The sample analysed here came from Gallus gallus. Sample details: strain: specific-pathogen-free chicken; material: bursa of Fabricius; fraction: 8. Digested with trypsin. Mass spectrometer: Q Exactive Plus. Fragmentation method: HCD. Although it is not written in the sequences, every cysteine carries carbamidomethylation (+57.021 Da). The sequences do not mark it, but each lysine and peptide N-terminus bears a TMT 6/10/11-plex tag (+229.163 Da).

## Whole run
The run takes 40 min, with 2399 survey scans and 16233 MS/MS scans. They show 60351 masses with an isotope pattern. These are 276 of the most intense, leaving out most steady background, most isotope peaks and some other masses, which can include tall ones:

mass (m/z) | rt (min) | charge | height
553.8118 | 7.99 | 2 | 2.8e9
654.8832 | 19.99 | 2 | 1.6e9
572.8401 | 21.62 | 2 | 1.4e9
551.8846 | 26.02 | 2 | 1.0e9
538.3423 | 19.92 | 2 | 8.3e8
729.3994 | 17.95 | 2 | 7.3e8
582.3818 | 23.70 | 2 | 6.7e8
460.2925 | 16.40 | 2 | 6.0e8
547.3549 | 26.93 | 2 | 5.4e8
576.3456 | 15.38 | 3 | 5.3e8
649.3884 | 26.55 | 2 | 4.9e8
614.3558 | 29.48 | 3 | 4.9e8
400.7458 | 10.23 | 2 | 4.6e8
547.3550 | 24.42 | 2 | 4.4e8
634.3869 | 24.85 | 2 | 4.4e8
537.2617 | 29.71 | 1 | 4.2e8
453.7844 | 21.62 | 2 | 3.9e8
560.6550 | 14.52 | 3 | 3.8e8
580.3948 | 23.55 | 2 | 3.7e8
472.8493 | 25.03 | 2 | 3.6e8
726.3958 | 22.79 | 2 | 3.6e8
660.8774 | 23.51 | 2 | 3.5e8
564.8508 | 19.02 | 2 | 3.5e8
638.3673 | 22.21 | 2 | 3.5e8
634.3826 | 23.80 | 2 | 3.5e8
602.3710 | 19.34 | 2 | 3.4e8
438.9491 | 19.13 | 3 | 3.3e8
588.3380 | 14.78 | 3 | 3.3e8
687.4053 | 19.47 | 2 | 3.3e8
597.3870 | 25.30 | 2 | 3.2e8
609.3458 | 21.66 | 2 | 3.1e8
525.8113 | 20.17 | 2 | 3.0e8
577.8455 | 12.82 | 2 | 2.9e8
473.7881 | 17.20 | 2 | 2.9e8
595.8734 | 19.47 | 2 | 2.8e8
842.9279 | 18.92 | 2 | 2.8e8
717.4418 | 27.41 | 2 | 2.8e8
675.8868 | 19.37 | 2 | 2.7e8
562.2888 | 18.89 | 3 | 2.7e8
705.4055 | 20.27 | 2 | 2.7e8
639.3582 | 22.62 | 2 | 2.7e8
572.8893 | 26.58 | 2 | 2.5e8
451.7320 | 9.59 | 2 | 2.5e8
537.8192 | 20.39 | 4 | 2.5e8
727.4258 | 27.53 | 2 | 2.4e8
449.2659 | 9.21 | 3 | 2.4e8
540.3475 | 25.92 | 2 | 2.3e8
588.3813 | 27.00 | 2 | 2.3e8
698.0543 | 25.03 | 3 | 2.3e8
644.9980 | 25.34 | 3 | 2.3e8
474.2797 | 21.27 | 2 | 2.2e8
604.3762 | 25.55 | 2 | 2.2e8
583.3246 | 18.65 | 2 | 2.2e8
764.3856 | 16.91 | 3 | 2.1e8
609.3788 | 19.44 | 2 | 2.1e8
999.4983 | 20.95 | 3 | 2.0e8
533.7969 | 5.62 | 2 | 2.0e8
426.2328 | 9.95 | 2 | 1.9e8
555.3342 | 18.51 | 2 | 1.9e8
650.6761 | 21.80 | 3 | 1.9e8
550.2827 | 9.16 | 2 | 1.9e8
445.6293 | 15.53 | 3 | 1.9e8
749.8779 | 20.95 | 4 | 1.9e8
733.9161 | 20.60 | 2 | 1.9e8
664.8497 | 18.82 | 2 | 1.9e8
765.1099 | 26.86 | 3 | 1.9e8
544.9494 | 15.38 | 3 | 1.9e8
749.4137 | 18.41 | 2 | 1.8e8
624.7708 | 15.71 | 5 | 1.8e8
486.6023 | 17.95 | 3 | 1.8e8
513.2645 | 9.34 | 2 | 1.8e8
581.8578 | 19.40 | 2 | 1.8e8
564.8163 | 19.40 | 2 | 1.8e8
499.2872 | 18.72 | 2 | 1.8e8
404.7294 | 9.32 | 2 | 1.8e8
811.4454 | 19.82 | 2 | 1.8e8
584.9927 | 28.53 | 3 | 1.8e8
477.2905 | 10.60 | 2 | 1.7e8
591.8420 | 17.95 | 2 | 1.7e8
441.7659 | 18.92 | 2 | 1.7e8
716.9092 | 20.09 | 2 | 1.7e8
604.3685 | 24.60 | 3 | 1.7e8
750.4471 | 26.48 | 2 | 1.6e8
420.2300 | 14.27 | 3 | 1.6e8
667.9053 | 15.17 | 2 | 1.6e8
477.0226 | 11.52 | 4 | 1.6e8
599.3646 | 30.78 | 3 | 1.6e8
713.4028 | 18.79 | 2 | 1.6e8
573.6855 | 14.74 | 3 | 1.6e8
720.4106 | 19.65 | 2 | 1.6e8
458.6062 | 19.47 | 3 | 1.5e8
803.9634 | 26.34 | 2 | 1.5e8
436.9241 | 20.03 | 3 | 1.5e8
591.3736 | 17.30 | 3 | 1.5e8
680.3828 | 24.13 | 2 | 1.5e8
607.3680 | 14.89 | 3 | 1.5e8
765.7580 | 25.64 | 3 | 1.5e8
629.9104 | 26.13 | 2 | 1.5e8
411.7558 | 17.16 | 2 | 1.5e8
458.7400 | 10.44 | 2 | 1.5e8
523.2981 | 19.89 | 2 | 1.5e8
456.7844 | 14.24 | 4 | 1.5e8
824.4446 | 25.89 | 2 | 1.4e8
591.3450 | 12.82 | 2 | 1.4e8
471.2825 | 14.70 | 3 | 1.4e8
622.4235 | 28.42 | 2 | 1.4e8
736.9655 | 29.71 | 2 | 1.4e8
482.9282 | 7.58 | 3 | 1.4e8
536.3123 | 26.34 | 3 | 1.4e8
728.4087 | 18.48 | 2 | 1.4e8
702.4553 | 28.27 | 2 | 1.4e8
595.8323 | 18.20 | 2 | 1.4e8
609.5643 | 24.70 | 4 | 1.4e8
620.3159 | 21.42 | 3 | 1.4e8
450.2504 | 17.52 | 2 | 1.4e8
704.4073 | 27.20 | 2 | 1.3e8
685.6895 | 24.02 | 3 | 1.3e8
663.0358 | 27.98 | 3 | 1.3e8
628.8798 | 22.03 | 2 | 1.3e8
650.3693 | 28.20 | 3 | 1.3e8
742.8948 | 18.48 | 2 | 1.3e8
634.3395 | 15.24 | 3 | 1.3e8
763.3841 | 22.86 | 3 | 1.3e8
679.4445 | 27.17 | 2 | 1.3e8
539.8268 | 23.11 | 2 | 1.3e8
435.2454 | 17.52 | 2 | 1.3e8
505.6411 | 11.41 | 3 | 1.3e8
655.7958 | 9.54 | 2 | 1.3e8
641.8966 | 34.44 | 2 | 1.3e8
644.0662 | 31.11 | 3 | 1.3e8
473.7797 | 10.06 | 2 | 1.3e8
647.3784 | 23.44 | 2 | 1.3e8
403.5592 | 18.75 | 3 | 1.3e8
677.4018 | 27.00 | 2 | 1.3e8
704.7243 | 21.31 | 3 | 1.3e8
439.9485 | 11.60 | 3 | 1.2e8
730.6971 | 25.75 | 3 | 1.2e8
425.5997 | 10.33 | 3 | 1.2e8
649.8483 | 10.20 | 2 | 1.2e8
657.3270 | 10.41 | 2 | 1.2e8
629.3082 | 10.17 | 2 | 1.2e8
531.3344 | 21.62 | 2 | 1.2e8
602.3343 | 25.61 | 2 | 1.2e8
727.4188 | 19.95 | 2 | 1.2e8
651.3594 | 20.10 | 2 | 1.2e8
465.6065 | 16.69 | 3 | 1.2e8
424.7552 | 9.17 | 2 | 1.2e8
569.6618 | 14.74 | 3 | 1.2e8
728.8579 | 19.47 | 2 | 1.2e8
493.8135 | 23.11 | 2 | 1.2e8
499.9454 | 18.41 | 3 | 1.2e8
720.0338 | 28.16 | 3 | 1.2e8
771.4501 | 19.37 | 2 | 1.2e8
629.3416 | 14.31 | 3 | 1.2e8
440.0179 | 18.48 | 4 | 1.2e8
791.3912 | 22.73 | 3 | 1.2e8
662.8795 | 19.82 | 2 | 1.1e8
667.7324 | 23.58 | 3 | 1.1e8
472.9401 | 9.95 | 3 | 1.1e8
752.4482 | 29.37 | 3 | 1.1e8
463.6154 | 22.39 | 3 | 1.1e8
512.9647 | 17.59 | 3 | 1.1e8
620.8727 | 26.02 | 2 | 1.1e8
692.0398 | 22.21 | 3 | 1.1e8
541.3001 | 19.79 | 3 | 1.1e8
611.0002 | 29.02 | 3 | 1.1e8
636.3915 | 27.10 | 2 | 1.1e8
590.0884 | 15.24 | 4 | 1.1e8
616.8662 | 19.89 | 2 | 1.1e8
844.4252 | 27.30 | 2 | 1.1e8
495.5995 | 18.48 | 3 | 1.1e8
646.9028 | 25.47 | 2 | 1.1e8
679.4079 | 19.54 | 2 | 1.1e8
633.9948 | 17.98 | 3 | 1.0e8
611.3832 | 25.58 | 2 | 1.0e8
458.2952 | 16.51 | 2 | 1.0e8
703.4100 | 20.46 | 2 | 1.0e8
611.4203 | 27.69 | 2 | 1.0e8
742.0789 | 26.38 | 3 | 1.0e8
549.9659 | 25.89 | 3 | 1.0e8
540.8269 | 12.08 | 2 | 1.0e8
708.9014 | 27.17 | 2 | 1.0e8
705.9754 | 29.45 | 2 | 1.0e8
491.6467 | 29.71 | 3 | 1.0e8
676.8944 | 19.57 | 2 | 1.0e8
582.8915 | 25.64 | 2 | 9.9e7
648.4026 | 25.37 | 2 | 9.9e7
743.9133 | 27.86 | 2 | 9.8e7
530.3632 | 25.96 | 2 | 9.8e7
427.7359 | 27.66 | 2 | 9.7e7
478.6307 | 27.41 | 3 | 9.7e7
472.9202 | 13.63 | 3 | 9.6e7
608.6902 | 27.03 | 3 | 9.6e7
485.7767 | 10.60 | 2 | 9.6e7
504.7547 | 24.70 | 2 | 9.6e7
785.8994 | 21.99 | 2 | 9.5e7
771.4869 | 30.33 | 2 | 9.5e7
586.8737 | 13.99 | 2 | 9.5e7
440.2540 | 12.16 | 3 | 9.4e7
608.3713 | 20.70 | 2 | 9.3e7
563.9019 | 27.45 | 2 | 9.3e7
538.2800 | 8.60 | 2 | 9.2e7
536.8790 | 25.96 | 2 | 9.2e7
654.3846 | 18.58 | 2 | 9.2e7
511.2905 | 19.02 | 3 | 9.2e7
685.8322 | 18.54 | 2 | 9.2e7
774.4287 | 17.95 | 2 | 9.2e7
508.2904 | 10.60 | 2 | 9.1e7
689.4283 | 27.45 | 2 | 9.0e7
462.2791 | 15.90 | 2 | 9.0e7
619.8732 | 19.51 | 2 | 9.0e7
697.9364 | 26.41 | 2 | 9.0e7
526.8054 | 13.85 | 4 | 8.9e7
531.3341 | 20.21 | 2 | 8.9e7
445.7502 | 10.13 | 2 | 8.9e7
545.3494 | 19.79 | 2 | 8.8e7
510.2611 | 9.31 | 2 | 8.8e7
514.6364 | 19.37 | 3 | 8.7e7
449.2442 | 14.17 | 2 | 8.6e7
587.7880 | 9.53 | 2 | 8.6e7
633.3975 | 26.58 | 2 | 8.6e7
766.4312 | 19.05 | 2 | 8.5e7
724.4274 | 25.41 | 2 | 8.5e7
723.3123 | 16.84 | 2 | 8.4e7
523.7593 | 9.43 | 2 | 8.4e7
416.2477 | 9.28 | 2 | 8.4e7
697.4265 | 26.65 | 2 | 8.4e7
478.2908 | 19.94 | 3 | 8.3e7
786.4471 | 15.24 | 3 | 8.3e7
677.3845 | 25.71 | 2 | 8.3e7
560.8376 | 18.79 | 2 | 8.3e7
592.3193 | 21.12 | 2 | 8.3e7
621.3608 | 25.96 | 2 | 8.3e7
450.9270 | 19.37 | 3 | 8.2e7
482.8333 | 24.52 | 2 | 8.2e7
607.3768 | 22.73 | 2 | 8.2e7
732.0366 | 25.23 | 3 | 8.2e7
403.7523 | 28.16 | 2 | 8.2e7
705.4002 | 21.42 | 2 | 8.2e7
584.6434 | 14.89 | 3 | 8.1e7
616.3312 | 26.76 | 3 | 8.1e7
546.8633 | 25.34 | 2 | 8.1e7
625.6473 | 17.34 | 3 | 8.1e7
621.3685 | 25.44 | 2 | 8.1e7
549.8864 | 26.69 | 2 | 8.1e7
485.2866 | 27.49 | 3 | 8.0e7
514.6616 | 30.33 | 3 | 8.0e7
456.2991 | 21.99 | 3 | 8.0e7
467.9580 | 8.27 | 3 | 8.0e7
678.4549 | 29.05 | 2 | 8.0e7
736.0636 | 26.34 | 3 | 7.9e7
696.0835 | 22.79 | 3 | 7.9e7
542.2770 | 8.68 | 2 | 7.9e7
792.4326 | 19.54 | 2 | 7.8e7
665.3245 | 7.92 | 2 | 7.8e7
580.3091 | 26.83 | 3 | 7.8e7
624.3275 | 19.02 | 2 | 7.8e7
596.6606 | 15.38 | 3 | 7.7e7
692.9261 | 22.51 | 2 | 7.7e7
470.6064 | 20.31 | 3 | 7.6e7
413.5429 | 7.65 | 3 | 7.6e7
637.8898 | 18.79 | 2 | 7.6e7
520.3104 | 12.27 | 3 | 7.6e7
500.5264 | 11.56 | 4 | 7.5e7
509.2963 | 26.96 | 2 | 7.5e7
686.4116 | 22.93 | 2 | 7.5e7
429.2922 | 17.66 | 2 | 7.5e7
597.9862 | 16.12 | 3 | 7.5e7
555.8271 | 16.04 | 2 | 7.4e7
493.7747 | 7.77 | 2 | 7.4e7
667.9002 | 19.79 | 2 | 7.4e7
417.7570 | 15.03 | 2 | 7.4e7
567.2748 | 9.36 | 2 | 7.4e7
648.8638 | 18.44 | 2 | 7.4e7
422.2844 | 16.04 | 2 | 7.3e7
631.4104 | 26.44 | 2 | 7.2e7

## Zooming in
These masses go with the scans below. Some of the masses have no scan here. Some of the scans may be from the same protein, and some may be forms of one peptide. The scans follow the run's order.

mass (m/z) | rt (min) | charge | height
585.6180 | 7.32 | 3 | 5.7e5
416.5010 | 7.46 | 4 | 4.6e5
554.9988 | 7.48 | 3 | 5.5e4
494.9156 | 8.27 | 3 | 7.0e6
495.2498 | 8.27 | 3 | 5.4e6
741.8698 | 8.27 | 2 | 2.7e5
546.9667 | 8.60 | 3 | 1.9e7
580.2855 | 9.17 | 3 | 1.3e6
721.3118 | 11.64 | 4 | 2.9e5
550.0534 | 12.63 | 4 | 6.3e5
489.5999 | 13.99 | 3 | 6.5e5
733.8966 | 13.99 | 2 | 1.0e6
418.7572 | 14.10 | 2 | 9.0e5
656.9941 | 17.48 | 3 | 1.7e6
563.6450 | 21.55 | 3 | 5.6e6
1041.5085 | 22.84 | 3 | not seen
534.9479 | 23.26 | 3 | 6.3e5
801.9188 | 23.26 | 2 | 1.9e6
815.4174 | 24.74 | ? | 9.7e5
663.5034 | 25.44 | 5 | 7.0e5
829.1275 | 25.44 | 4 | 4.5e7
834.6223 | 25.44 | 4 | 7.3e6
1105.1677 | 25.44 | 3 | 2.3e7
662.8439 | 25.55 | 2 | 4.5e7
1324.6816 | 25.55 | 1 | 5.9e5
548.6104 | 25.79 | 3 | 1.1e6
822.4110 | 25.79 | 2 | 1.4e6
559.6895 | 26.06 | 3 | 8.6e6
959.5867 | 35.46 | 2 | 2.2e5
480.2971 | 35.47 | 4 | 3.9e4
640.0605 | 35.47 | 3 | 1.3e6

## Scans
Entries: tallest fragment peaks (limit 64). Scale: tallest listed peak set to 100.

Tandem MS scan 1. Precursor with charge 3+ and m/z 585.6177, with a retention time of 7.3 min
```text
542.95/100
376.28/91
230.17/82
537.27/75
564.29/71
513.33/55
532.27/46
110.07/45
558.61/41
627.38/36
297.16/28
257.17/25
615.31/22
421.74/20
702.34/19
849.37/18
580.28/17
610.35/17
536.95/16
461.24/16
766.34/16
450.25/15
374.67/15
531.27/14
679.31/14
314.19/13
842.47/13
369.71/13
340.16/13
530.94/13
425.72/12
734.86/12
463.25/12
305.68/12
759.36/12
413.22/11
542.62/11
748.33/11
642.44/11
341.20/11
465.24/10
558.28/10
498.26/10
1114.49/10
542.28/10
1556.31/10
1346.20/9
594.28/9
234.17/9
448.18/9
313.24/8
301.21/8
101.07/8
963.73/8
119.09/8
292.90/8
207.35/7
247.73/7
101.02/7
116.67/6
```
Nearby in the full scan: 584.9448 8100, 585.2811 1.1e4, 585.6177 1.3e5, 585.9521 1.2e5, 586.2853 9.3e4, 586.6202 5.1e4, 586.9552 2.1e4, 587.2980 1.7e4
Candidate: ACAM[Oxidation]SM[Oxidation]SQNHK, confident, 99%
From: aldose reductase (AKR1B1, A0A8V0YJV4)
Peak annotations:
- y1, 376.28
- tag ion, 230.17
- parent-64^3+, 564.29
- y2, 513.33
- b3, 532.27
- immonium H, 110.07
- y3, 627.38
- y2^2+, 257.17
- b4-64, 615.31
- y5^2+, 421.74
- b5-64, 702.34
- y3-17, 610.35
- b2, 461.24
- b5, 766.34
- b4, 679.31
- y3^2+, 314.19
- y5, 842.47
- y4-17^2+, 369.71
- y3-17^2+, 305.68
- y5-17^2+, 413.22
- b5-18, 748.33
- b1, 301.21
- immonium Q, 101.07

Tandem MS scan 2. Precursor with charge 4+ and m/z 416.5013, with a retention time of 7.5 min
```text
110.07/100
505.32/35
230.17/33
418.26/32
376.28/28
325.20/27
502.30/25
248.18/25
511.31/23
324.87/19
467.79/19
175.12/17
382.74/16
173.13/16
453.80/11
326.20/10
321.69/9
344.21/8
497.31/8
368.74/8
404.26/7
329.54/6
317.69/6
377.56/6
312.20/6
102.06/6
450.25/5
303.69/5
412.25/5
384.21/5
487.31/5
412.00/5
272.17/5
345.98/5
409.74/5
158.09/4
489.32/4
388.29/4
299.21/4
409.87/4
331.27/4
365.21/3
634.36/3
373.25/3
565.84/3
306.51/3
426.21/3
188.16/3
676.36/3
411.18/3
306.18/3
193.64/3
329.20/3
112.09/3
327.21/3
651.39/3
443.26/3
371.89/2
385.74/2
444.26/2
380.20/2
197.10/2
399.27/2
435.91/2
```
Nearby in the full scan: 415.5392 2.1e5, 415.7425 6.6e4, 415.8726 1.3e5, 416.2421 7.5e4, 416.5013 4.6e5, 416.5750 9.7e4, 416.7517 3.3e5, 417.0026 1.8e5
Candidate: RQHLAVSHEK, confident, 99%
From: Ubiquitin protein ligase E3 component n-recognin 4 (UBR4, A0A8V0ZKZ2)
Peak annotations:
- immonium H, 110.07
- y2, 505.32
- tag ion, 230.17
- b5^2+, 418.26
- y1, 376.28
- b7-18^2+, 502.30
- b7^2+, 511.31
- b6^2+, 467.79
- b4^2+, 382.74
- b3^2+, 326.20
- y3^2+, 321.69
- b2-17, 497.31
- b3-17^2+, 317.69
- immonium E, 102.06
- parent-17^4+, 412.25
- y2-18, 487.31
- parent-18^4+, 412.00
- b5-17^2+, 409.74
- y4^2+, 365.21
- b3-17, 634.36
- b1^2+, 193.64
- immonium R-17, 112.09
- b3, 651.39

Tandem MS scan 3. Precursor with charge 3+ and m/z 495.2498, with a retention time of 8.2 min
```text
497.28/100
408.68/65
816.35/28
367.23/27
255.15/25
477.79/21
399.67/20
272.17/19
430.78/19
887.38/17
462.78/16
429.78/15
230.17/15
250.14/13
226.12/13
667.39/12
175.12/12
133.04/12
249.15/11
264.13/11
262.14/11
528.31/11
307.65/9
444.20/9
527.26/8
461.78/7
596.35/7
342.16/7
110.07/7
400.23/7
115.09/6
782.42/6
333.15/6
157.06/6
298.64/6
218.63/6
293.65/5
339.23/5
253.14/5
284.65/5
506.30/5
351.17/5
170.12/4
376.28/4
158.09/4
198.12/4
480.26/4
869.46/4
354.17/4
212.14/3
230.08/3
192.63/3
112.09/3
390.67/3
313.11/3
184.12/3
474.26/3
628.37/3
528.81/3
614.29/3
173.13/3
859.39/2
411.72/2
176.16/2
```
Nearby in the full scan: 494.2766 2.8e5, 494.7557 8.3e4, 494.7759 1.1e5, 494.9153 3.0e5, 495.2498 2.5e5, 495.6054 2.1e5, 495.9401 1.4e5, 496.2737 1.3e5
Candidate: HCSSDAVPQPR at M+1, confident, 99%
From: Ubiquitin protein ligase E3 component n-recognin 4 (UBR4, A0A8V0ZKZ2)
Peak annotations:
- y4, 497.28
- b5^2+, 408.68
- b5, 816.35
- b1, 367.23
- y2-17, 255.15
- b5-18^2+, 399.67
- y2, 272.17
- b6, 887.38
- tag ion, 230.17
- internal-PQ, 226.12
- y6, 667.39
- y1, 175.12
- immonium C(cam), 133.04
- y4^2+, 249.15
- b2^2+, 264.13
- b3^2+, 307.65
- b6^2+, 444.20
- b2, 527.26
- y5, 596.35
- b4-18^2+, 342.16
- immonium H, 110.07
- y3, 400.23
- y7, 782.42
- b3-18^2+, 298.64
- a1, 339.23
- b4^2+, 351.17
- y1-17, 158.09
- internal-PQ-28, 198.12
- y4-17, 480.26
- immonium R-17, 112.09
- b1^2+, 184.12
- b3, 614.29
- a6, 859.39

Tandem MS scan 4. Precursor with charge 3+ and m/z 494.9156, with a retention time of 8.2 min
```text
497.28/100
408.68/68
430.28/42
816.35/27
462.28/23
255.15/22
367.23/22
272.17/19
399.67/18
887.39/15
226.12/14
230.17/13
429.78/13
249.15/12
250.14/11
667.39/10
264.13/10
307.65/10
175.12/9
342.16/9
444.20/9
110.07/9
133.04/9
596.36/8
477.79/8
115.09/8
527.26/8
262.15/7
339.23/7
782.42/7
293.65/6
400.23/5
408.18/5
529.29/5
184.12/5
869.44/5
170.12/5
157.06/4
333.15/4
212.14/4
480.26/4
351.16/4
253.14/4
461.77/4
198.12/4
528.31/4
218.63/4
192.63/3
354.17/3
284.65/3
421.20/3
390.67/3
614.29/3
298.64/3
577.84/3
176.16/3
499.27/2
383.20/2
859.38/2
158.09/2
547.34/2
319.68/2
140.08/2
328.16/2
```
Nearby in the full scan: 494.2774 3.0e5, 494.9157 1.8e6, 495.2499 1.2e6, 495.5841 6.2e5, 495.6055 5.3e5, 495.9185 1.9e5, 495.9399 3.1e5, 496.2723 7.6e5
Candidate: HCSSDAVPQPR, confident, 99%
From: Ubiquitin protein ligase E3 component n-recognin 4 (UBR4, A0A8V0ZKZ2)
Peak annotations:
- y4, 497.28
- b5^2+, 408.68
- b5, 816.35
- y2-17, 255.15
- b1, 367.23
- y2, 272.17
- b5-18^2+, 399.67
- b6, 887.39
- internal-PQ, 226.12
- tag ion, 230.17
- y4^2+, 249.15
- y6, 667.39
- b2^2+, 264.13
- b3^2+, 307.65
- y1, 175.12
- b4-18^2+, 342.16
- b6^2+, 444.20
- immonium H, 110.07
- immonium C(cam), 133.04
- b2, 527.26
- a1, 339.23
- y7, 782.42
- y3, 400.23
- b1^2+, 184.12
- y8, 869.44
- y4-17, 480.26
- b4^2+, 351.16
- internal-PQ-28, 198.12
- b3, 614.29
- b3-18^2+, 298.64
- y3-17, 383.20
- y1-17, 158.09

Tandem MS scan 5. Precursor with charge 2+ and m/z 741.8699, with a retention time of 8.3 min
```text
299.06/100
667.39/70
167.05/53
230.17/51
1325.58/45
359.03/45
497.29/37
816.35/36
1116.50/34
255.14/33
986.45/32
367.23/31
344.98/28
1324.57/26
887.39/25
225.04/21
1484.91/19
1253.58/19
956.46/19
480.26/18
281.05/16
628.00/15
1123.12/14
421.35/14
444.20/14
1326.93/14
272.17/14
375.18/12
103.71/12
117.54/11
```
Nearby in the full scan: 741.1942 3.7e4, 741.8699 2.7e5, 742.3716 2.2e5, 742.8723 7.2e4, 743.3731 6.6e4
The same neutral mass as scan 4, at another charge and at about the same time. Recurring here: that scan's b1, b5, b6, b6^2+, y2, y4 and y6.
Candidate: HCSSDAVPQPR, confident, 99%
From: Ubiquitin protein ligase E3 component n-recognin 4 (UBR4, A0A8V0ZKZ2)
Peak annotations:
- y6, 667.39
- tag ion, 230.17
- y4, 497.29
- b5, 816.35
- y10, 1116.50
- y2-17, 255.14
- b7, 986.45
- b1, 367.23
- b6, 887.39
- y4-17, 480.26
- b6^2+, 444.20
- y2, 272.17

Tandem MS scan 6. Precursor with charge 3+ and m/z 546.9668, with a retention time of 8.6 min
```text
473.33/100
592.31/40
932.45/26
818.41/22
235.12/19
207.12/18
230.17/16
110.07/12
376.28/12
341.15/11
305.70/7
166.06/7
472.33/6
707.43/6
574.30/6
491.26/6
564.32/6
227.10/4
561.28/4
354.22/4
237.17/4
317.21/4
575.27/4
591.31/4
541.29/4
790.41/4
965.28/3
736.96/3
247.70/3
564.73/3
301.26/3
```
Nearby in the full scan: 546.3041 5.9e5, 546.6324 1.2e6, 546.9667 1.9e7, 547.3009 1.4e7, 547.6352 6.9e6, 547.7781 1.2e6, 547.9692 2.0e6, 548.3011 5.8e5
Candidate: SSSTPENPHPK, confident, 99%
From: DNA polymerase alpha subunit B (POLA2, A0A8V0XAW7)
Peak annotations:
- y2, 473.33
- b4, 592.31
- b7, 932.45
- b6, 818.41
- internal-PH, 235.12
- internal-PH-28, 207.12
- tag ion, 230.17
- immonium H, 110.07
- y1, 376.28
- internal-PEN, 341.15
- y3^2+, 305.70
- y4, 707.43
- b4-18, 574.30
- b3, 491.26
- a4, 564.32
- internal-PE, 227.10
- y4^2+, 354.22
- y2^2+, 237.17
- b1, 317.21
- b9-17^2+, 575.27
- parent-17^3+, 541.29
- a6, 790.41

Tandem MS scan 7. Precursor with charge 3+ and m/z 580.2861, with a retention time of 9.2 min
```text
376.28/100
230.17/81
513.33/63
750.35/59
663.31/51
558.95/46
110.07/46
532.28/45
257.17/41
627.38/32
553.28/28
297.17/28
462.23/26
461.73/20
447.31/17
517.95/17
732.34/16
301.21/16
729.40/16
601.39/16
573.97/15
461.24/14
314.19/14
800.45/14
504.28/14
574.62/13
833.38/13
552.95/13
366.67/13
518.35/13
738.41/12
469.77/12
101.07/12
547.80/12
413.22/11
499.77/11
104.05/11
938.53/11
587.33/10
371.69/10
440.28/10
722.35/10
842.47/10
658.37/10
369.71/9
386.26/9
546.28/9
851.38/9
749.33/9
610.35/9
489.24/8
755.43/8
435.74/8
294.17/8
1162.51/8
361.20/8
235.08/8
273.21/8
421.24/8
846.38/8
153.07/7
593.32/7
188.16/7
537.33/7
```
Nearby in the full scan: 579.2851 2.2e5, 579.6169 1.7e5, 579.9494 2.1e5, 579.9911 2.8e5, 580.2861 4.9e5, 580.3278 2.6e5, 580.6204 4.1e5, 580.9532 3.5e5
Compared with scan 1, this peptide measures about 15.99 Da lighter. Shared peaks include that scan's b2, b3, y1, y2, y2^2+, y3, y3^2+ and y5. Moved by the same mass: scan 1's b4 to 663.31, b5 to 750.35.
Candidate: ACAMSM[Oxidation]SQNHK, confident, 99%
From: aldose reductase (AKR1B1, A0A8V0YJV4)
Peak annotations:
- y1, 376.28
- tag ion, 230.17
- y2, 513.33
- b5, 750.35
- b4, 663.31
- parent-64^3+, 558.95
- immonium H, 110.07
- b3, 532.28
- y2^2+, 257.17
- y3, 627.38
- b5-18, 732.34
- b1, 301.21
- b2, 461.24
- y3^2+, 314.19
- a3, 504.28
- parent-17^3+, 574.62
- y4-17, 738.41
- immonium Q, 101.07
- y5-17^2+, 413.22
- immonium M, 104.05
- a5, 722.35
- y5, 842.47
- y4-17^2+, 369.71
- y3-17, 610.35
- y4, 755.43
- b9-64, 1162.51
- a1, 273.21

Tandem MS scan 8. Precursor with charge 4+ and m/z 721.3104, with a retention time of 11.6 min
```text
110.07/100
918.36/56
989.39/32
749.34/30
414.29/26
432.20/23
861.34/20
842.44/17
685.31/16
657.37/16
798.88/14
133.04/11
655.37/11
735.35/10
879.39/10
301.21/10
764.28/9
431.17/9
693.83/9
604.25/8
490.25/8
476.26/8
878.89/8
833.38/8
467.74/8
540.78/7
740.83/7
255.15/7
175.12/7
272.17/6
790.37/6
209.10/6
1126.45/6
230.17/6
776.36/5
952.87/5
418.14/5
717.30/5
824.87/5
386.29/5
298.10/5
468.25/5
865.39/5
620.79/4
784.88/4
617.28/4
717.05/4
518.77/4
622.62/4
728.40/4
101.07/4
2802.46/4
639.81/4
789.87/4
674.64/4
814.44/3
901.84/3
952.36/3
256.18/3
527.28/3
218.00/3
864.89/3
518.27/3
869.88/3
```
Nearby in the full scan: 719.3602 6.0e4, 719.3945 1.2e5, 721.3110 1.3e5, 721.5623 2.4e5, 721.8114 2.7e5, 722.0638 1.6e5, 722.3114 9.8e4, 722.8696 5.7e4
Candidate: ALPCGNHTCEQVCHAGPCGDCPR, confident, 99%
From: Nuclear transcription factor, X-box binding like 1 (NFXL1, E1C027)
Peak annotations:
- immonium H, 110.07
- y8, 918.36
- y9, 989.39
- b11^2+, 749.34
- b2, 414.29
- y3, 432.20
- y7, 861.34
- b6, 842.44
- b10^2+, 685.31
- b12^2+, 798.88
- immonium C(cam), 133.04
- b13^2+ M+1, 879.39
- b1, 301.21
- y6, 764.28
- y7^2+, 431.17
- y5, 604.25
- b7^2+, 490.25
- b13^2+, 878.89
- b8^2+, 540.78
- b11-17^2+, 740.83
- y2-17, 255.15
- y1, 175.12
- y2, 272.17
- b12-17^2+, 790.37
- internal-HA, 209.10
- y10, 1126.45
- tag ion, 230.17
- y16^2+ M+1, 952.87
- internal-CEQ, 418.14
- parent-17^4+ M+1, 717.30
- a2, 386.29
- internal-CH, 298.10
- b9^2+, 620.79
- parent-17^4+, 717.05
- b5, 728.40
- immonium Q, 101.07
- b12-18^2+, 789.87
- b16^3+, 674.64
- y15^2+, 901.84
- y16^2+, 952.36
- b13-18^2+, 869.88

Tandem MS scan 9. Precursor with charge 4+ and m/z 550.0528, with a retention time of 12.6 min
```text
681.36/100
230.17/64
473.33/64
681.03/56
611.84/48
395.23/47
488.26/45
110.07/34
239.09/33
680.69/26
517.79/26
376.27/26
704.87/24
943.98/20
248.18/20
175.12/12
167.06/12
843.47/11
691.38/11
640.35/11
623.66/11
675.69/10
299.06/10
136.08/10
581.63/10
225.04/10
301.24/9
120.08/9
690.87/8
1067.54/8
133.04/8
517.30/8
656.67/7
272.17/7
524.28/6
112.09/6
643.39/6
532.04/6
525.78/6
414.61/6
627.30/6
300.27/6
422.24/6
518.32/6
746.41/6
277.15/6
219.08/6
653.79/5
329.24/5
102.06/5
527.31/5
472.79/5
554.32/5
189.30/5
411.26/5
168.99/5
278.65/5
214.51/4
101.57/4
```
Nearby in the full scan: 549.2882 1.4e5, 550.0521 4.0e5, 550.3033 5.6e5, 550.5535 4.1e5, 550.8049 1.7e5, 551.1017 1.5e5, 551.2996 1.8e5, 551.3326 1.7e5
Candidate: VEKEYDGECRPK, confident, 99%
From: Ovoinhibitor (SPINK5, P10184)
Peak annotations:
- tag ion, 230.17
- y2, 473.33
- b6^2+, 611.84
- y4^2+, 395.23
- y6^2+, 488.26
- y1, 376.27
- b8^2+, 704.87
- b7^2+, 640.35
- y11^3+, 623.66
- immonium Y, 136.08
- a1, 301.24
- immonium C(cam), 133.04
- immonium R-17, 112.09
- y8^2+, 627.30
- b1, 329.24
- immonium E, 102.06
- b4^2+, 472.79
- b5^2+, 554.32

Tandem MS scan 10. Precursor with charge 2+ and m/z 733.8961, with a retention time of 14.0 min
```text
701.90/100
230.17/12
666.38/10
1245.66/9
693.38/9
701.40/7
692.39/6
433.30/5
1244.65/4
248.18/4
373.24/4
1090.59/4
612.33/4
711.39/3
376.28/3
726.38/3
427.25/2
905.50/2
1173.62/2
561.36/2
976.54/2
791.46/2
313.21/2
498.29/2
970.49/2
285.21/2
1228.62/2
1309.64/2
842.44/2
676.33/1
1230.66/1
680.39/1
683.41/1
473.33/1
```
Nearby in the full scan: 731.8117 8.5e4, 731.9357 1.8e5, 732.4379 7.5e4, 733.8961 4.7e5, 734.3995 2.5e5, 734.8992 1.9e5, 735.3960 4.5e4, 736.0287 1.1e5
Candidate: M[Oxidation]NANVMQGK, fairly confident, 90%
From: Ubiquitin protein ligase E3 component n-recognin 4 (UBR4, A0A8V0ZKZ2)
Peak annotations:
- parent-64^2+, 701.90
- tag ion, 230.17
- y4, 692.39
- y2, 433.30
- y8, 1090.59
- b4-64, 612.33
- b5-64, 711.39
- y1, 376.28
- b2-64, 427.25
- y6, 905.50
- y3, 561.36
- y7, 976.54
- y5, 791.46
- b3-64, 498.29
- b7-64, 970.49
- b6-64, 842.44
- b4, 676.33

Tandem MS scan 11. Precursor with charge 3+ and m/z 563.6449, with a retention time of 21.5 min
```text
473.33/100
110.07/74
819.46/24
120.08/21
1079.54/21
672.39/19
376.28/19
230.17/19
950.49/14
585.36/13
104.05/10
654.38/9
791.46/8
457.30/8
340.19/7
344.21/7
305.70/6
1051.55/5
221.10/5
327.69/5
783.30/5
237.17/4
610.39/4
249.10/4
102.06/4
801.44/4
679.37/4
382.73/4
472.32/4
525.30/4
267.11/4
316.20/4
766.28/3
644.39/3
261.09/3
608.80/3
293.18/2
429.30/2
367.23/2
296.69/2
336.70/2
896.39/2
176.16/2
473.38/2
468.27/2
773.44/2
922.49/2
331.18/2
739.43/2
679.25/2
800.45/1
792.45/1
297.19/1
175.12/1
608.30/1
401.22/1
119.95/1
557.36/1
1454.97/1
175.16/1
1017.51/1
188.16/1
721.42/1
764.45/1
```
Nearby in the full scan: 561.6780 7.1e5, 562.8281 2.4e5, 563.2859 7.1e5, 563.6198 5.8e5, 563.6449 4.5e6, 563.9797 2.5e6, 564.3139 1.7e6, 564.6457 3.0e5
Candidate: NLQSFMEHPK, confident, 99%
From: Ubiquitin protein ligase E3 component n-recognin 4 (UBR4, A0A8V0ZKZ2)
Peak annotations:
- y2, 473.33
- immonium H, 110.07
- b5, 819.46
- immonium F, 120.08
- b7, 1079.54
- b4, 672.39
- y1, 376.28
- tag ion, 230.17
- b6, 950.49
- b3, 585.36
- immonium M, 104.05
- b4-18, 654.38
- a5, 791.46
- b2, 457.30
- b1, 344.21
- y3^2+, 305.70
- y2^2+, 237.17
- y3, 610.39
- internal-EH-18, 249.10
- immonium E, 102.06
- b5-18, 801.44
- internal-EH, 267.11
- a4, 644.39
- internal-ME, 261.09
- b8^2+, 608.80
- a2, 429.30
- y4, 739.43
- y8-17^2+, 608.30
- a3, 557.36
- y4-18, 721.42

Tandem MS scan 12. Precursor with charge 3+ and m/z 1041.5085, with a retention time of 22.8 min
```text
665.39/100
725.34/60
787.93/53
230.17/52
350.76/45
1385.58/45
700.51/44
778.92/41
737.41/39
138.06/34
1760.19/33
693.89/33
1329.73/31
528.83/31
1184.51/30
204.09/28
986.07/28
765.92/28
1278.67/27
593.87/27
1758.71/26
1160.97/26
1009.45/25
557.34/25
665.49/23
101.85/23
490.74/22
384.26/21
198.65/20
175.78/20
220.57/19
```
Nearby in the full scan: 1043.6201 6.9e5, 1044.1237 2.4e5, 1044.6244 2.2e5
Candidate: LKPVCGTDGSTYSNECGICLYNR, fairly confident, 90%
From: Ovoinhibitor (SPINK5, P10184)
Peak annotations:
- b8^2+, 665.39
- y5, 725.34
- b11^2+, 787.93
- tag ion, 230.17
- b2^2+, 350.76
- y11, 1385.58
- b2, 700.51
- b11-18^2+, 778.92
- b10^2+, 737.41
- b9^2+, 693.89
- b8, 1329.73
- b5^2+, 528.83
- y9, 1184.51
- b6^2+, 557.34

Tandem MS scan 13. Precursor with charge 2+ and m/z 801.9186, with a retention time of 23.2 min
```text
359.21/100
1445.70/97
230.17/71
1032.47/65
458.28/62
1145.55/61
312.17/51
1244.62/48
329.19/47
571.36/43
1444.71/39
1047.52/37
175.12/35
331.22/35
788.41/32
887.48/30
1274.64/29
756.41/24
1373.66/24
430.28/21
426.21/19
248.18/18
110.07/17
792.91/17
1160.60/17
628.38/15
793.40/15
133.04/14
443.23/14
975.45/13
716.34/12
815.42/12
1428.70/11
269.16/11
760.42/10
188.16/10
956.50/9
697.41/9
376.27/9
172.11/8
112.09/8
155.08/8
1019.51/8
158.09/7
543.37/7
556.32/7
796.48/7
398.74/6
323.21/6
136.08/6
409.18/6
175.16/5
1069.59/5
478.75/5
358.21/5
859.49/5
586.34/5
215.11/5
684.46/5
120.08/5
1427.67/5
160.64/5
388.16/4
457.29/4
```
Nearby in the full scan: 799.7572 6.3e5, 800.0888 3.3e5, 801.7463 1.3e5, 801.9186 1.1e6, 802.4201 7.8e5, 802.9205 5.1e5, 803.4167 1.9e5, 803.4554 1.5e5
Candidate: EVLGCVCINPGR, confident, 99%
From: DNA polymerase alpha subunit B (POLA2, A0A8V0XAW7)
Peak annotations:
- b1, 359.21
- tag ion, 230.17
- y9, 1032.47
- b2, 458.28
- y10, 1145.55
- y3-17, 312.17
- y11, 1244.62
- y3, 329.19
- b3, 571.36
- b7, 1047.52
- y1, 175.12
- a1, 331.22
- b5, 788.41
- b6, 887.48
- b9, 1274.64
- a2, 430.28
- y4-17, 426.21
- parent-18^2+, 792.91
- b8, 1160.60
- b4, 628.38
- parent-17^2+, 793.40
- immonium C(cam), 133.04
- y4, 443.23
- y8, 975.45
- y7, 815.42
- b11, 1428.70
- a5, 760.42
- immonium R-17, 112.09
- internal-PG, 155.08
- a7, 1019.51
- y1-17, 158.09
- a3, 543.37
- y5, 556.32
- a6, 859.49
- y2-17, 215.11
- internal-CIN, 388.16

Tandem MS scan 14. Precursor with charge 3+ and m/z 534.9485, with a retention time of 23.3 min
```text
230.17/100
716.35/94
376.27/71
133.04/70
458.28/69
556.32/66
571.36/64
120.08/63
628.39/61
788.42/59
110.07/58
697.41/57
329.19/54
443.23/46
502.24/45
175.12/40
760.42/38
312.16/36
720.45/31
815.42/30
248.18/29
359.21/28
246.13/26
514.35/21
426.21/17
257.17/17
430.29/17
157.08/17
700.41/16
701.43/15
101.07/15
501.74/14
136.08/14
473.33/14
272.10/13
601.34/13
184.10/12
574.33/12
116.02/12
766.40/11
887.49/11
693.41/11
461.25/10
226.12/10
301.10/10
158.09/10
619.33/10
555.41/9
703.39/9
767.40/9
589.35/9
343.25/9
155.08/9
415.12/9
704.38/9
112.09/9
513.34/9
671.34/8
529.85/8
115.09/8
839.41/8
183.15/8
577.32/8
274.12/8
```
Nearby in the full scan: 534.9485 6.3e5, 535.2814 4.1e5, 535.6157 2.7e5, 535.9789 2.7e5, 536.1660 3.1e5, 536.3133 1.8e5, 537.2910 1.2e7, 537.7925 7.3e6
The same neutral mass as scan 13, at another charge and at about the same time. The peaks in common include that scan's b4, b5, b6, y1, y3, y4, y5 and y7.
Candidate: EVLGCVCINPGR, confident, 99%
From: DNA polymerase alpha subunit B (POLA2, A0A8V0XAW7)
Peak annotations:
- tag ion, 230.17
- y6, 716.35
- immonium C(cam), 133.04
- b2, 458.28
- y5, 556.32
- b3, 571.36
- b4, 628.39
- b5, 788.42
- y3, 329.19
- y4, 443.23
- y1, 175.12
- a5, 760.42
- y3-17, 312.16
- y7, 815.42
- b1, 359.21
- internal-CI-28, 246.13
- y4-17, 426.21
- a2, 430.29
- b6, 887.49
- y1-17, 158.09
- internal-PG, 155.08
- immonium R-17, 112.09
- internal-CI, 274.12

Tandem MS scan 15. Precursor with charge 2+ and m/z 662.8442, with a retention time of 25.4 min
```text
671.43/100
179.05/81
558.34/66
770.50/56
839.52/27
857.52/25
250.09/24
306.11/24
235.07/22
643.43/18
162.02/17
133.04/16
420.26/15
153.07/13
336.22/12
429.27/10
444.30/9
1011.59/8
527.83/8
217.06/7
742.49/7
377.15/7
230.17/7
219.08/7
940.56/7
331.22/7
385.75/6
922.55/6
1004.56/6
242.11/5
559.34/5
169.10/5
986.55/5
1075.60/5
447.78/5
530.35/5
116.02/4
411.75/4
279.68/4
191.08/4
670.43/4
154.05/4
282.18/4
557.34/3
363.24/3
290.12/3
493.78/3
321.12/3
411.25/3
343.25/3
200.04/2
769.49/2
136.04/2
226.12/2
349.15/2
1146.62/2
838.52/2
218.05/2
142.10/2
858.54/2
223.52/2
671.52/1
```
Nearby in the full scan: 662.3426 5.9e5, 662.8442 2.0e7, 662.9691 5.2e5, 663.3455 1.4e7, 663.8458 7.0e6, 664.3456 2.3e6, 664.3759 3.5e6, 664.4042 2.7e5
Candidate: TLNLVSM[Oxidation]AAC, confident, 99%
From: Ovoinhibitor (SPINK5, P10184)
Peak annotations:
- b4, 671.43
- y1, 179.05
- b3, 558.34
- b5, 770.50
- b6-18, 839.52
- b6, 857.52
- y2, 250.09
- internal-SM[Oxidation]A, 306.11
- internal-SM[Oxidation], 235.07
- a4, 643.43
- immonium C(cam), 133.04
- b2, 444.30
- internal-SM[Oxidation]-18, 217.06
- internal-SM[Oxidation]AA, 377.15
- tag ion, 230.17
- internal-M[Oxidation]A, 219.08
- b1, 331.22
- b7, 1004.56
- b7-18, 986.55
- b8, 1075.60
- a3, 530.35
- internal-M[Oxidation]A-28, 191.08
- internal-M[Oxidation]AA, 290.12
- y3, 321.12

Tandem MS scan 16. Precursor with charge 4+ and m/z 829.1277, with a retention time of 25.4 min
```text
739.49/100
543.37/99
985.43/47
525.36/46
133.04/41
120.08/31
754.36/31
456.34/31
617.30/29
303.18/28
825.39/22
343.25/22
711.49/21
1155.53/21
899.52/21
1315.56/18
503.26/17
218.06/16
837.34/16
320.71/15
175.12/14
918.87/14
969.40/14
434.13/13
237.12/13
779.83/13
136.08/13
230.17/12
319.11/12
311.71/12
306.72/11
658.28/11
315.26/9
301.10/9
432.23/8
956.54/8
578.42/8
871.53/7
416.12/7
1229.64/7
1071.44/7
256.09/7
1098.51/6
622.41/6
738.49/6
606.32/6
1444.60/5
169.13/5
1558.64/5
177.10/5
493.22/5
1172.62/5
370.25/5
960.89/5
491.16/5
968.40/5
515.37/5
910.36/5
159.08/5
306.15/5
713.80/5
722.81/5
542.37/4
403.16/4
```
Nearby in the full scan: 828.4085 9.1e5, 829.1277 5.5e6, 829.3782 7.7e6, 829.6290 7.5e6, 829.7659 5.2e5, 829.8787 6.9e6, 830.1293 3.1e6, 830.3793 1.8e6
Candidate: ILSPVCGTDGFTYDNECGICAHNAEQR, confident, 99%
From: Ovoinhibitor (SPINK5, P10184)
Peak annotations:
- b5, 739.49
- b3, 543.37
- y8, 985.43
- b3-18, 525.36
- immonium C(cam), 133.04
- immonium F, 120.08
- y6, 754.36
- b2, 456.34
- y5, 617.30
- y2, 303.18
- y7, 825.39
- b1, 343.25
- a5, 711.49
- y10, 1155.53
- b6, 899.52
- y11, 1315.56
- y4, 503.26
- internal-CG, 218.06
- y14^2+, 837.34
- y1, 175.12
- y15^2+, 918.87
- y16^2+, 969.40
- internal-CGTD, 434.13
- y13^2+, 779.83
- immonium Y, 136.08
- tag ion, 230.17
- internal-CGT, 319.11
- y11^2+, 658.28
- a1, 315.26
- internal-CGT-18, 301.10
- b7, 956.54
- a6, 871.53
- b10, 1229.64
- y18^2+, 1071.44
- y9, 1098.51
- b4-18, 622.41
- y12, 1444.60
- y13, 1558.64
- y8^2+, 493.22
- b9, 1172.62
- y16-17^2+, 960.89
- y8-17, 968.40
- a3, 515.37
- y15-17^2+, 910.36
- internal-GT, 159.08
- internal-GFT, 306.15
- y12-18^2+, 713.80
- y12^2+, 722.81

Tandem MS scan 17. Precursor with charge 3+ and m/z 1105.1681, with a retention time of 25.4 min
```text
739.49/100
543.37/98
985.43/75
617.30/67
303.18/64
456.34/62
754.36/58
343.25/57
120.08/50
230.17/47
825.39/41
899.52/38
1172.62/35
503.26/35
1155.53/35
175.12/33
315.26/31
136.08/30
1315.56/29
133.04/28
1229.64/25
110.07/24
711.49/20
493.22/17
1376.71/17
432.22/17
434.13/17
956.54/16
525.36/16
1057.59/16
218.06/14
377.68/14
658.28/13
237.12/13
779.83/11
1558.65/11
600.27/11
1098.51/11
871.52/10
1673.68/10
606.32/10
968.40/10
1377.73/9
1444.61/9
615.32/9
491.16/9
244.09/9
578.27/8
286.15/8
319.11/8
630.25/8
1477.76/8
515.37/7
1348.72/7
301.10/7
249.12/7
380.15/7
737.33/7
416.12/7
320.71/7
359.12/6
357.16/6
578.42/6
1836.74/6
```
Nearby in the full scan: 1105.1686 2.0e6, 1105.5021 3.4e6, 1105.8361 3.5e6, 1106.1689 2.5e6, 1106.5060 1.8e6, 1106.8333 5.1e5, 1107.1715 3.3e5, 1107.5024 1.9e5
The same neutral mass as scan 16, in a different charge state and at about the same time. Recurring here: that scan's y8^2+, y9, y10, y11, y11^2+, y12, y13 and y13^2+.
Candidate: ILSPVCGTDGFTYDNECGICAHNAEQR, confident, 99%
From: Ovoinhibitor (SPINK5, P10184)
Peak annotations:
- b5, 739.49
- b3, 543.37
- y8, 985.43
- y5, 617.30
- y2, 303.18
- b2, 456.34
- y6, 754.36
- b1, 343.25
- immonium F, 120.08
- tag ion, 230.17
- y7, 825.39
- b6, 899.52
- b9, 1172.62
- y4, 503.26
- y10, 1155.53
- y1, 175.12
- a1, 315.26
- immonium Y, 136.08
- y11, 1315.56
- immonium C(cam), 133.04
- b10, 1229.64
- immonium H, 110.07
- a5, 711.49
- y8^2+, 493.22
- b11, 1376.71
- y3, 432.22
- internal-CGTD, 434.13
- b7, 956.54
- b3-18, 525.36
- b8, 1057.59
- internal-CG, 218.06
- y6^2+, 377.68
- y11^2+, 658.28
- y13^2+, 779.83
- y13, 1558.65
- y5-17, 600.27
- y9, 1098.51
- a6, 871.52
- y14, 1673.68
- y8-17, 968.40
- y12, 1444.61
- internal-NE, 244.09
- y10^2+, 578.27
- y2-17, 286.15
- internal-CGT, 319.11
- internal-PVCGTD, 630.25
- b12, 1477.76
- a3, 515.37
- a11, 1348.72
- internal-CGT-18, 301.10
- internal-FT, 249.12
- internal-TYD, 380.15
- y6-17, 737.33
- internal-DNE, 359.12
- internal-PVC, 357.16
- y15, 1836.74

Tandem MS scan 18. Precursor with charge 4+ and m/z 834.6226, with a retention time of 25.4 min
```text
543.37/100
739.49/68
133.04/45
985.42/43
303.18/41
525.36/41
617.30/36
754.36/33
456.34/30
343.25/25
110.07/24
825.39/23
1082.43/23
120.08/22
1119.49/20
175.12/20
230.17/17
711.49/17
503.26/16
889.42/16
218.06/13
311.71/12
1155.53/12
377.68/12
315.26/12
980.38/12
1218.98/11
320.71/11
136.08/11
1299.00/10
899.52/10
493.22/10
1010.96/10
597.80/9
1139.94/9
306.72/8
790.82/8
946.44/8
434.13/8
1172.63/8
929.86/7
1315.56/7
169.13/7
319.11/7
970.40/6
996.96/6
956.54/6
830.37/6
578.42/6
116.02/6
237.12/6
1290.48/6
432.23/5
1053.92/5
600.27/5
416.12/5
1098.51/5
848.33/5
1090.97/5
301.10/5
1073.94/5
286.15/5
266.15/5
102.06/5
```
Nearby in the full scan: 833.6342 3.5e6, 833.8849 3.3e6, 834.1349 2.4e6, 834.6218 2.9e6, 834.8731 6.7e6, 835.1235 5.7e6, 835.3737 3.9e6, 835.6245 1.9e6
Compared with scan 17, this peptide measures about 21.98 Da heavier. The peaks in common include scan 17's y6, y6^2+, y7, y8, y8^2+, y9, y10 and y11.
Candidate: ILSPVCGTDGFTYDNECGICAHNAEQR and a sodium ion in place of a proton (+21.982 Da), position not fixed by the fragments, fairly confident, 90%
From: Ovoinhibitor (SPINK5, P10184)
Peak annotations:
- b3, 543.37
- b5, 739.49
- immonium C(cam), 133.04
- y8, 985.42
- y2, 303.18
- b3-18, 525.36
- y5, 617.30
- y6, 754.36
- b2, 456.34
- b1, 343.25
- immonium H, 110.07
- y7, 825.39
- y18^2+, 1082.43
- immonium F, 120.08
- y1, 175.12
- tag ion, 230.17
- a5, 711.49
- y4, 503.26
- internal-CG, 218.06
- y10, 1155.53
- y6^2+, 377.68
- a1, 315.26
- y16^2+, 980.38
- y21^2+, 1218.98
- immonium Y, 136.08
- y22^2+, 1299.00
- b6, 899.52
- y8^2+, 493.22
- y19^2+, 1139.94
- internal-CGTD, 434.13
- b9, 1172.63
- y15^2+, 929.86
- y11, 1315.56
- internal-CGT, 319.11
- b7, 956.54
- parent-17^4+, 830.37
- y22-17^2+, 1290.48
- y17^2+, 1053.92
- y5-17, 600.27
- y9, 1098.51
- y14^2+, 848.33
- internal-CGT-18, 301.10
- y2-17, 286.15
- immonium E, 102.06

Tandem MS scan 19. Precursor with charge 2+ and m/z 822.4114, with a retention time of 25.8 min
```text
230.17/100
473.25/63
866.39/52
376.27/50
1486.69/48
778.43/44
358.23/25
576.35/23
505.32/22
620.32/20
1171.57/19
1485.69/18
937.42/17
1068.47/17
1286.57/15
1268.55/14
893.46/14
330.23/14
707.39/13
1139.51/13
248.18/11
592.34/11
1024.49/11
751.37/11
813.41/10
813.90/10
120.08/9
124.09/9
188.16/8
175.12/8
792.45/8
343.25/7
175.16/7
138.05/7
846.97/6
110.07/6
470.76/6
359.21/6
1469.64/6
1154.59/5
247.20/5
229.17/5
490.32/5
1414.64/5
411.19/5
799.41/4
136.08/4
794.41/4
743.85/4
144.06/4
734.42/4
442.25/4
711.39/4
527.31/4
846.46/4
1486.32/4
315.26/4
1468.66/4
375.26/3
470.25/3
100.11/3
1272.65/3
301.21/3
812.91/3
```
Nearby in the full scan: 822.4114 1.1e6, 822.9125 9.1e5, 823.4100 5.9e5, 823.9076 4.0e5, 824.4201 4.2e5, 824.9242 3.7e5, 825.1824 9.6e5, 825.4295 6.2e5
Candidate: QDFMDAMAEK, confident, 99%
From: PRKR-interacting protein 1 homolog (PRKRIP1, Q5ZKU0)
Peak annotations:
- tag ion, 230.17
- b2, 473.25
- b5, 866.39
- y1, 376.27
- y5, 778.43
- b1, 358.23
- y3, 576.35
- y2, 505.32
- b3, 620.32
- y8, 1171.57
- b6, 937.42
- b7, 1068.47
- b9, 1268.55
- y6, 893.46
- a1, 330.23
- y4, 707.39
- b8, 1139.51
- y7, 1024.49
- b4, 751.37
- parent-18^2+, 813.41
- parent-17^2+, 813.90
- immonium F, 120.08

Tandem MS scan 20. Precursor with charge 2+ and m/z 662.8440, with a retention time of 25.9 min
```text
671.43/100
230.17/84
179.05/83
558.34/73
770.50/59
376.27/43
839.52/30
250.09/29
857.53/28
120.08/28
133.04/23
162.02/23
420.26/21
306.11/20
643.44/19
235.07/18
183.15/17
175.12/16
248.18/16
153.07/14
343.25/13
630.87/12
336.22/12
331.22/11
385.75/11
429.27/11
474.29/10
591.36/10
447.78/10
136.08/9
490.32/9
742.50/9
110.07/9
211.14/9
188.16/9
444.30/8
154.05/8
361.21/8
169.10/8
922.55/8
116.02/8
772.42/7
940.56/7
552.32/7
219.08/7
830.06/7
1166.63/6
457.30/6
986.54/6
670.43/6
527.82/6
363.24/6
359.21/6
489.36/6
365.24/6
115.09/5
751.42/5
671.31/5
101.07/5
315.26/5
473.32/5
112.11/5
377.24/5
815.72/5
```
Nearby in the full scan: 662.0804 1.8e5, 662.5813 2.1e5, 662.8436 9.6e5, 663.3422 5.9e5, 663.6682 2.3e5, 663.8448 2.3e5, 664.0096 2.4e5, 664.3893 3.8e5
The same precursor as scan 15. Recurring here: scan 15's b1, b2, b3, b4, b5, b6, y1 and y2.
Candidate: TLNLVSM[Oxidation]AAC, confident, 99%
From: Ovoinhibitor (SPINK5, P10184)
Peak annotations:
- b4, 671.43
- tag ion, 230.17
- y1, 179.05
- b3, 558.34
- b5, 770.50
- b6-18, 839.52
- y2, 250.09
- b6, 857.53
- immonium C(cam), 133.04
- internal-SM[Oxidation]A, 306.11
- a4, 643.44
- b1, 331.22
- a5, 742.50
- b2, 444.30
- b7-64, 940.56

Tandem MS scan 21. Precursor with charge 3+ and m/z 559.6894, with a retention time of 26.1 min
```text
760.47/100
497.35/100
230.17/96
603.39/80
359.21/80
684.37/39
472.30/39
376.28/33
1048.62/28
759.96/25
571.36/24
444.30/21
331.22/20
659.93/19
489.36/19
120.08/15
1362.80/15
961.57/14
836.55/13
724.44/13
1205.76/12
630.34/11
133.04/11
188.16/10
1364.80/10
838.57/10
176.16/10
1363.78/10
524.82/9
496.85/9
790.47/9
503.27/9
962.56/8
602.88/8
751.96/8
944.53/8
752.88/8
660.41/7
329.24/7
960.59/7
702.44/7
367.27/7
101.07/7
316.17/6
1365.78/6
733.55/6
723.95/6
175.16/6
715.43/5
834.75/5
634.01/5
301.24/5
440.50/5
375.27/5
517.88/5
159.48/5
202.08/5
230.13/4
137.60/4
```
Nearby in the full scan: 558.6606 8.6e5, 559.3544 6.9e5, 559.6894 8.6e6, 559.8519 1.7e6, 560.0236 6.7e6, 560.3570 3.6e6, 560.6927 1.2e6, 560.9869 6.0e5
Candidate: EIPDFIKK, leaning, 70%
From: Raftlin (RFTN1, Q7SZI5), if the peptide is right
Peak annotations:
- y4^2+, 497.35
- tag ion, 230.17
- y6^2+, 603.39
- b1, 359.21
- b4, 684.37
- b2, 472.30
- y1, 376.28
- a2, 444.30
- a1, 331.22
- y7^2+, 659.93
- immonium F, 120.08
- y6, 1205.76
- b6, 944.53
- y2^2+, 367.27

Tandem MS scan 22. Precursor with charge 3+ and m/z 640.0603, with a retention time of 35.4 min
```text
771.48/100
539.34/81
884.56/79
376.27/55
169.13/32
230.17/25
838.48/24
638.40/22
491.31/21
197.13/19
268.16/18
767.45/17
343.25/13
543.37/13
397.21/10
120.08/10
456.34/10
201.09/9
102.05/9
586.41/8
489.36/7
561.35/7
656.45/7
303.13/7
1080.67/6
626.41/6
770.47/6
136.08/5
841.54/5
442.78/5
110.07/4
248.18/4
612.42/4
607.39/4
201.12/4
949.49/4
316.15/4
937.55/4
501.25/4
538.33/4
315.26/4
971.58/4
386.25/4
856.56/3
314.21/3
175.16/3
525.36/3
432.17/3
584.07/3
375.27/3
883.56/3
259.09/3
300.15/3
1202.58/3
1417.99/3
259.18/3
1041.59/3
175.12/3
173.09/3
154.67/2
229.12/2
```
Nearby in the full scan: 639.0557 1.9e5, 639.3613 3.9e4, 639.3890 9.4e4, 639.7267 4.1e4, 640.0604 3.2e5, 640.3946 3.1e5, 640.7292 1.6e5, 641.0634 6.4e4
Candidate: IISLDLPVAEVYK, confident, 99%
From: Ubiquitin protein ligase E3 component n-recognin 4 (UBR4, A0A8V0ZKZ2)
Peak annotations:
- b5, 771.48
- y2, 539.34
- b6, 884.56
- y1, 376.27
- internal-PV-28, 169.13
- tag ion, 230.17
- y5, 838.48
- y3, 638.40
- internal-PV, 197.13
- internal-PVA, 268.16
- y4, 767.45
- b1, 343.25
- b3, 543.37
- internal-PVAE, 397.21
- b2, 456.34
- internal-AE, 201.09
- immonium E, 102.05
- b4, 656.45
- b8, 1080.67
- immonium Y, 136.08
- internal-IS, 201.12
- internal-SLD, 316.15
- y6, 937.55
- a1, 315.26
- b3-18, 525.36
- internal-VAE, 300.15
- internal-AE-28, 173.09
- internal-LD, 229.12

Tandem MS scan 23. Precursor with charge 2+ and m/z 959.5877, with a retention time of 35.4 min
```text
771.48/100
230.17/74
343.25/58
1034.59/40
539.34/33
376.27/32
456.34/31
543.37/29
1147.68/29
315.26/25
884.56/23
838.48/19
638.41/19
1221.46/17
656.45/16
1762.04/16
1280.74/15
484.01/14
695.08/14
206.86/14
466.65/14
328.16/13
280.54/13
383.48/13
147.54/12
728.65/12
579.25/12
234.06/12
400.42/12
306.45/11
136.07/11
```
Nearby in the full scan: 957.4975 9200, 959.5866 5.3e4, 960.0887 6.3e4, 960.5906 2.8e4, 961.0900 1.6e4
The same neutral mass as scan 22, in a different charge state and at about the same time. The peaks in common include scan 22's b3, b4, b5, b6, y1, y2, y3 and y5.
Candidate: IISLDLPVAEVYK, confident, 99%
From: Ubiquitin protein ligase E3 component n-recognin 4 (UBR4, A0A8V0ZKZ2)
Peak annotations:
- b5, 771.48
- tag ion, 230.17
- b1, 343.25
- y7, 1034.59
- y2, 539.34
- y1, 376.27
- b2, 456.34
- b3, 543.37
- y8, 1147.68
- a1, 315.26
- b6, 884.56
- y5, 838.48
- y3, 638.41
- b4, 656.45
- b10, 1280.74
- immonium Y, 136.07

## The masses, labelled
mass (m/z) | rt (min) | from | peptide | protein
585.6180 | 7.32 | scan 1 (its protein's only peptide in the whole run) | ACAM[Oxidation]SM[Oxidation]SQNHK | AKR1B1 (rests on one peptide)
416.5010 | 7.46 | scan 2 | RQHLAVSHEK | UBR4
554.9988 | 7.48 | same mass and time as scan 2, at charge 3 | RQHLAVSHEK | UBR4
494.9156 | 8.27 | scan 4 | HCSSDAVPQPR | UBR4
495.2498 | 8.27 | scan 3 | HCSSDAVPQPR at M+1 | UBR4
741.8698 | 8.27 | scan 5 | HCSSDAVPQPR | UBR4
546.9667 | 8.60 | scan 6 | SSSTPENPHPK | POLA2
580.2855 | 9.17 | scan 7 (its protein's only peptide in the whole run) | ACAMSM[Oxidation]SQNHK | AKR1B1 (rests on one peptide)
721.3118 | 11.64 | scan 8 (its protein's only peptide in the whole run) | ALPCGNHTCEQVCHAGPCGDCPR | NFXL1 (rests on one peptide)
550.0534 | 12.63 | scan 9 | VEKEYDGECRPK | SPINK5
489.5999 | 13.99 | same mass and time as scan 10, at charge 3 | M[Oxidation]NANVMQGK | UBR4
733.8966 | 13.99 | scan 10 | M[Oxidation]NANVMQGK | UBR4
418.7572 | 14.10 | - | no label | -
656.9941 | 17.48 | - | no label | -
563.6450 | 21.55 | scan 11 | NLQSFMEHPK | UBR4
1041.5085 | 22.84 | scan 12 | LKPVCGTDGSTYSNECGICLYNR | SPINK5
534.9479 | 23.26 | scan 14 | EVLGCVCINPGR | POLA2
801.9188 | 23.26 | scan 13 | EVLGCVCINPGR | POLA2
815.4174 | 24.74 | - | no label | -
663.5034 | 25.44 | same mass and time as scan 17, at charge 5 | ILSPVCGTDGFTYDNECGICAHNAEQR | SPINK5
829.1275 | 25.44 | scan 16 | ILSPVCGTDGFTYDNECGICAHNAEQR | SPINK5
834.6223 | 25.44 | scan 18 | ILSPVCGTDGFTYDNECGICAHNAEQR plus a sodium ion in place of a proton (+21.982 Da), site not determined | SPINK5
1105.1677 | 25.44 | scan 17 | ILSPVCGTDGFTYDNECGICAHNAEQR | SPINK5
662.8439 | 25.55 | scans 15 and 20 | TLNLVSM[Oxidation]AAC | SPINK5
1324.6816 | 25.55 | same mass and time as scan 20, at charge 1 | TLNLVSM[Oxidation]AAC | SPINK5
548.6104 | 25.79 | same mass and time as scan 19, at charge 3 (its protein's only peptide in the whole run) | QDFMDAMAEK | PRKRIP1 (rests on one peptide)
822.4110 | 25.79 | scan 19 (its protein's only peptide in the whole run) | QDFMDAMAEK | PRKRIP1 (rests on one peptide)
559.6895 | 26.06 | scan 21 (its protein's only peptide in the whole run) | EIPDFIKK (uncertain) | RFTN1, if the peptide is right (rests on one peptide)
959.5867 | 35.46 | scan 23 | IISLDLPVAEVYK | UBR4
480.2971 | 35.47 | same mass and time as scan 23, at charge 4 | IISLDLPVAEVYK | UBR4
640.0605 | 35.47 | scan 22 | IISLDLPVAEVYK | UBR4

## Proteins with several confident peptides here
- Scans 2, 3, 4, 5, 10, 11, 22 and 23: 5 peptides of Ubiquitin protein ligase E3 component n-recognin 4 (UBR4, A0A8V0ZKZ2). These scans cover residues 903-913, 1562-1570, 1890-1899, 4408-4420 and 5007-5016 of its 5177 residues.
- Scans 6, 13 and 14: 2 peptides of DNA polymerase alpha subunit B (POLA2, A0A8V0XAW7). These scans cover residues 135-145 and 564-575 of its 610 residues.
- Scans 9, 12, 15, 16, 17, 18 and 20: 4 peptides of Ovoinhibitor (SPINK5, P10184). These scans cover residues 94-116, 122-133, 224-250 and 508-517 of its 517 residues.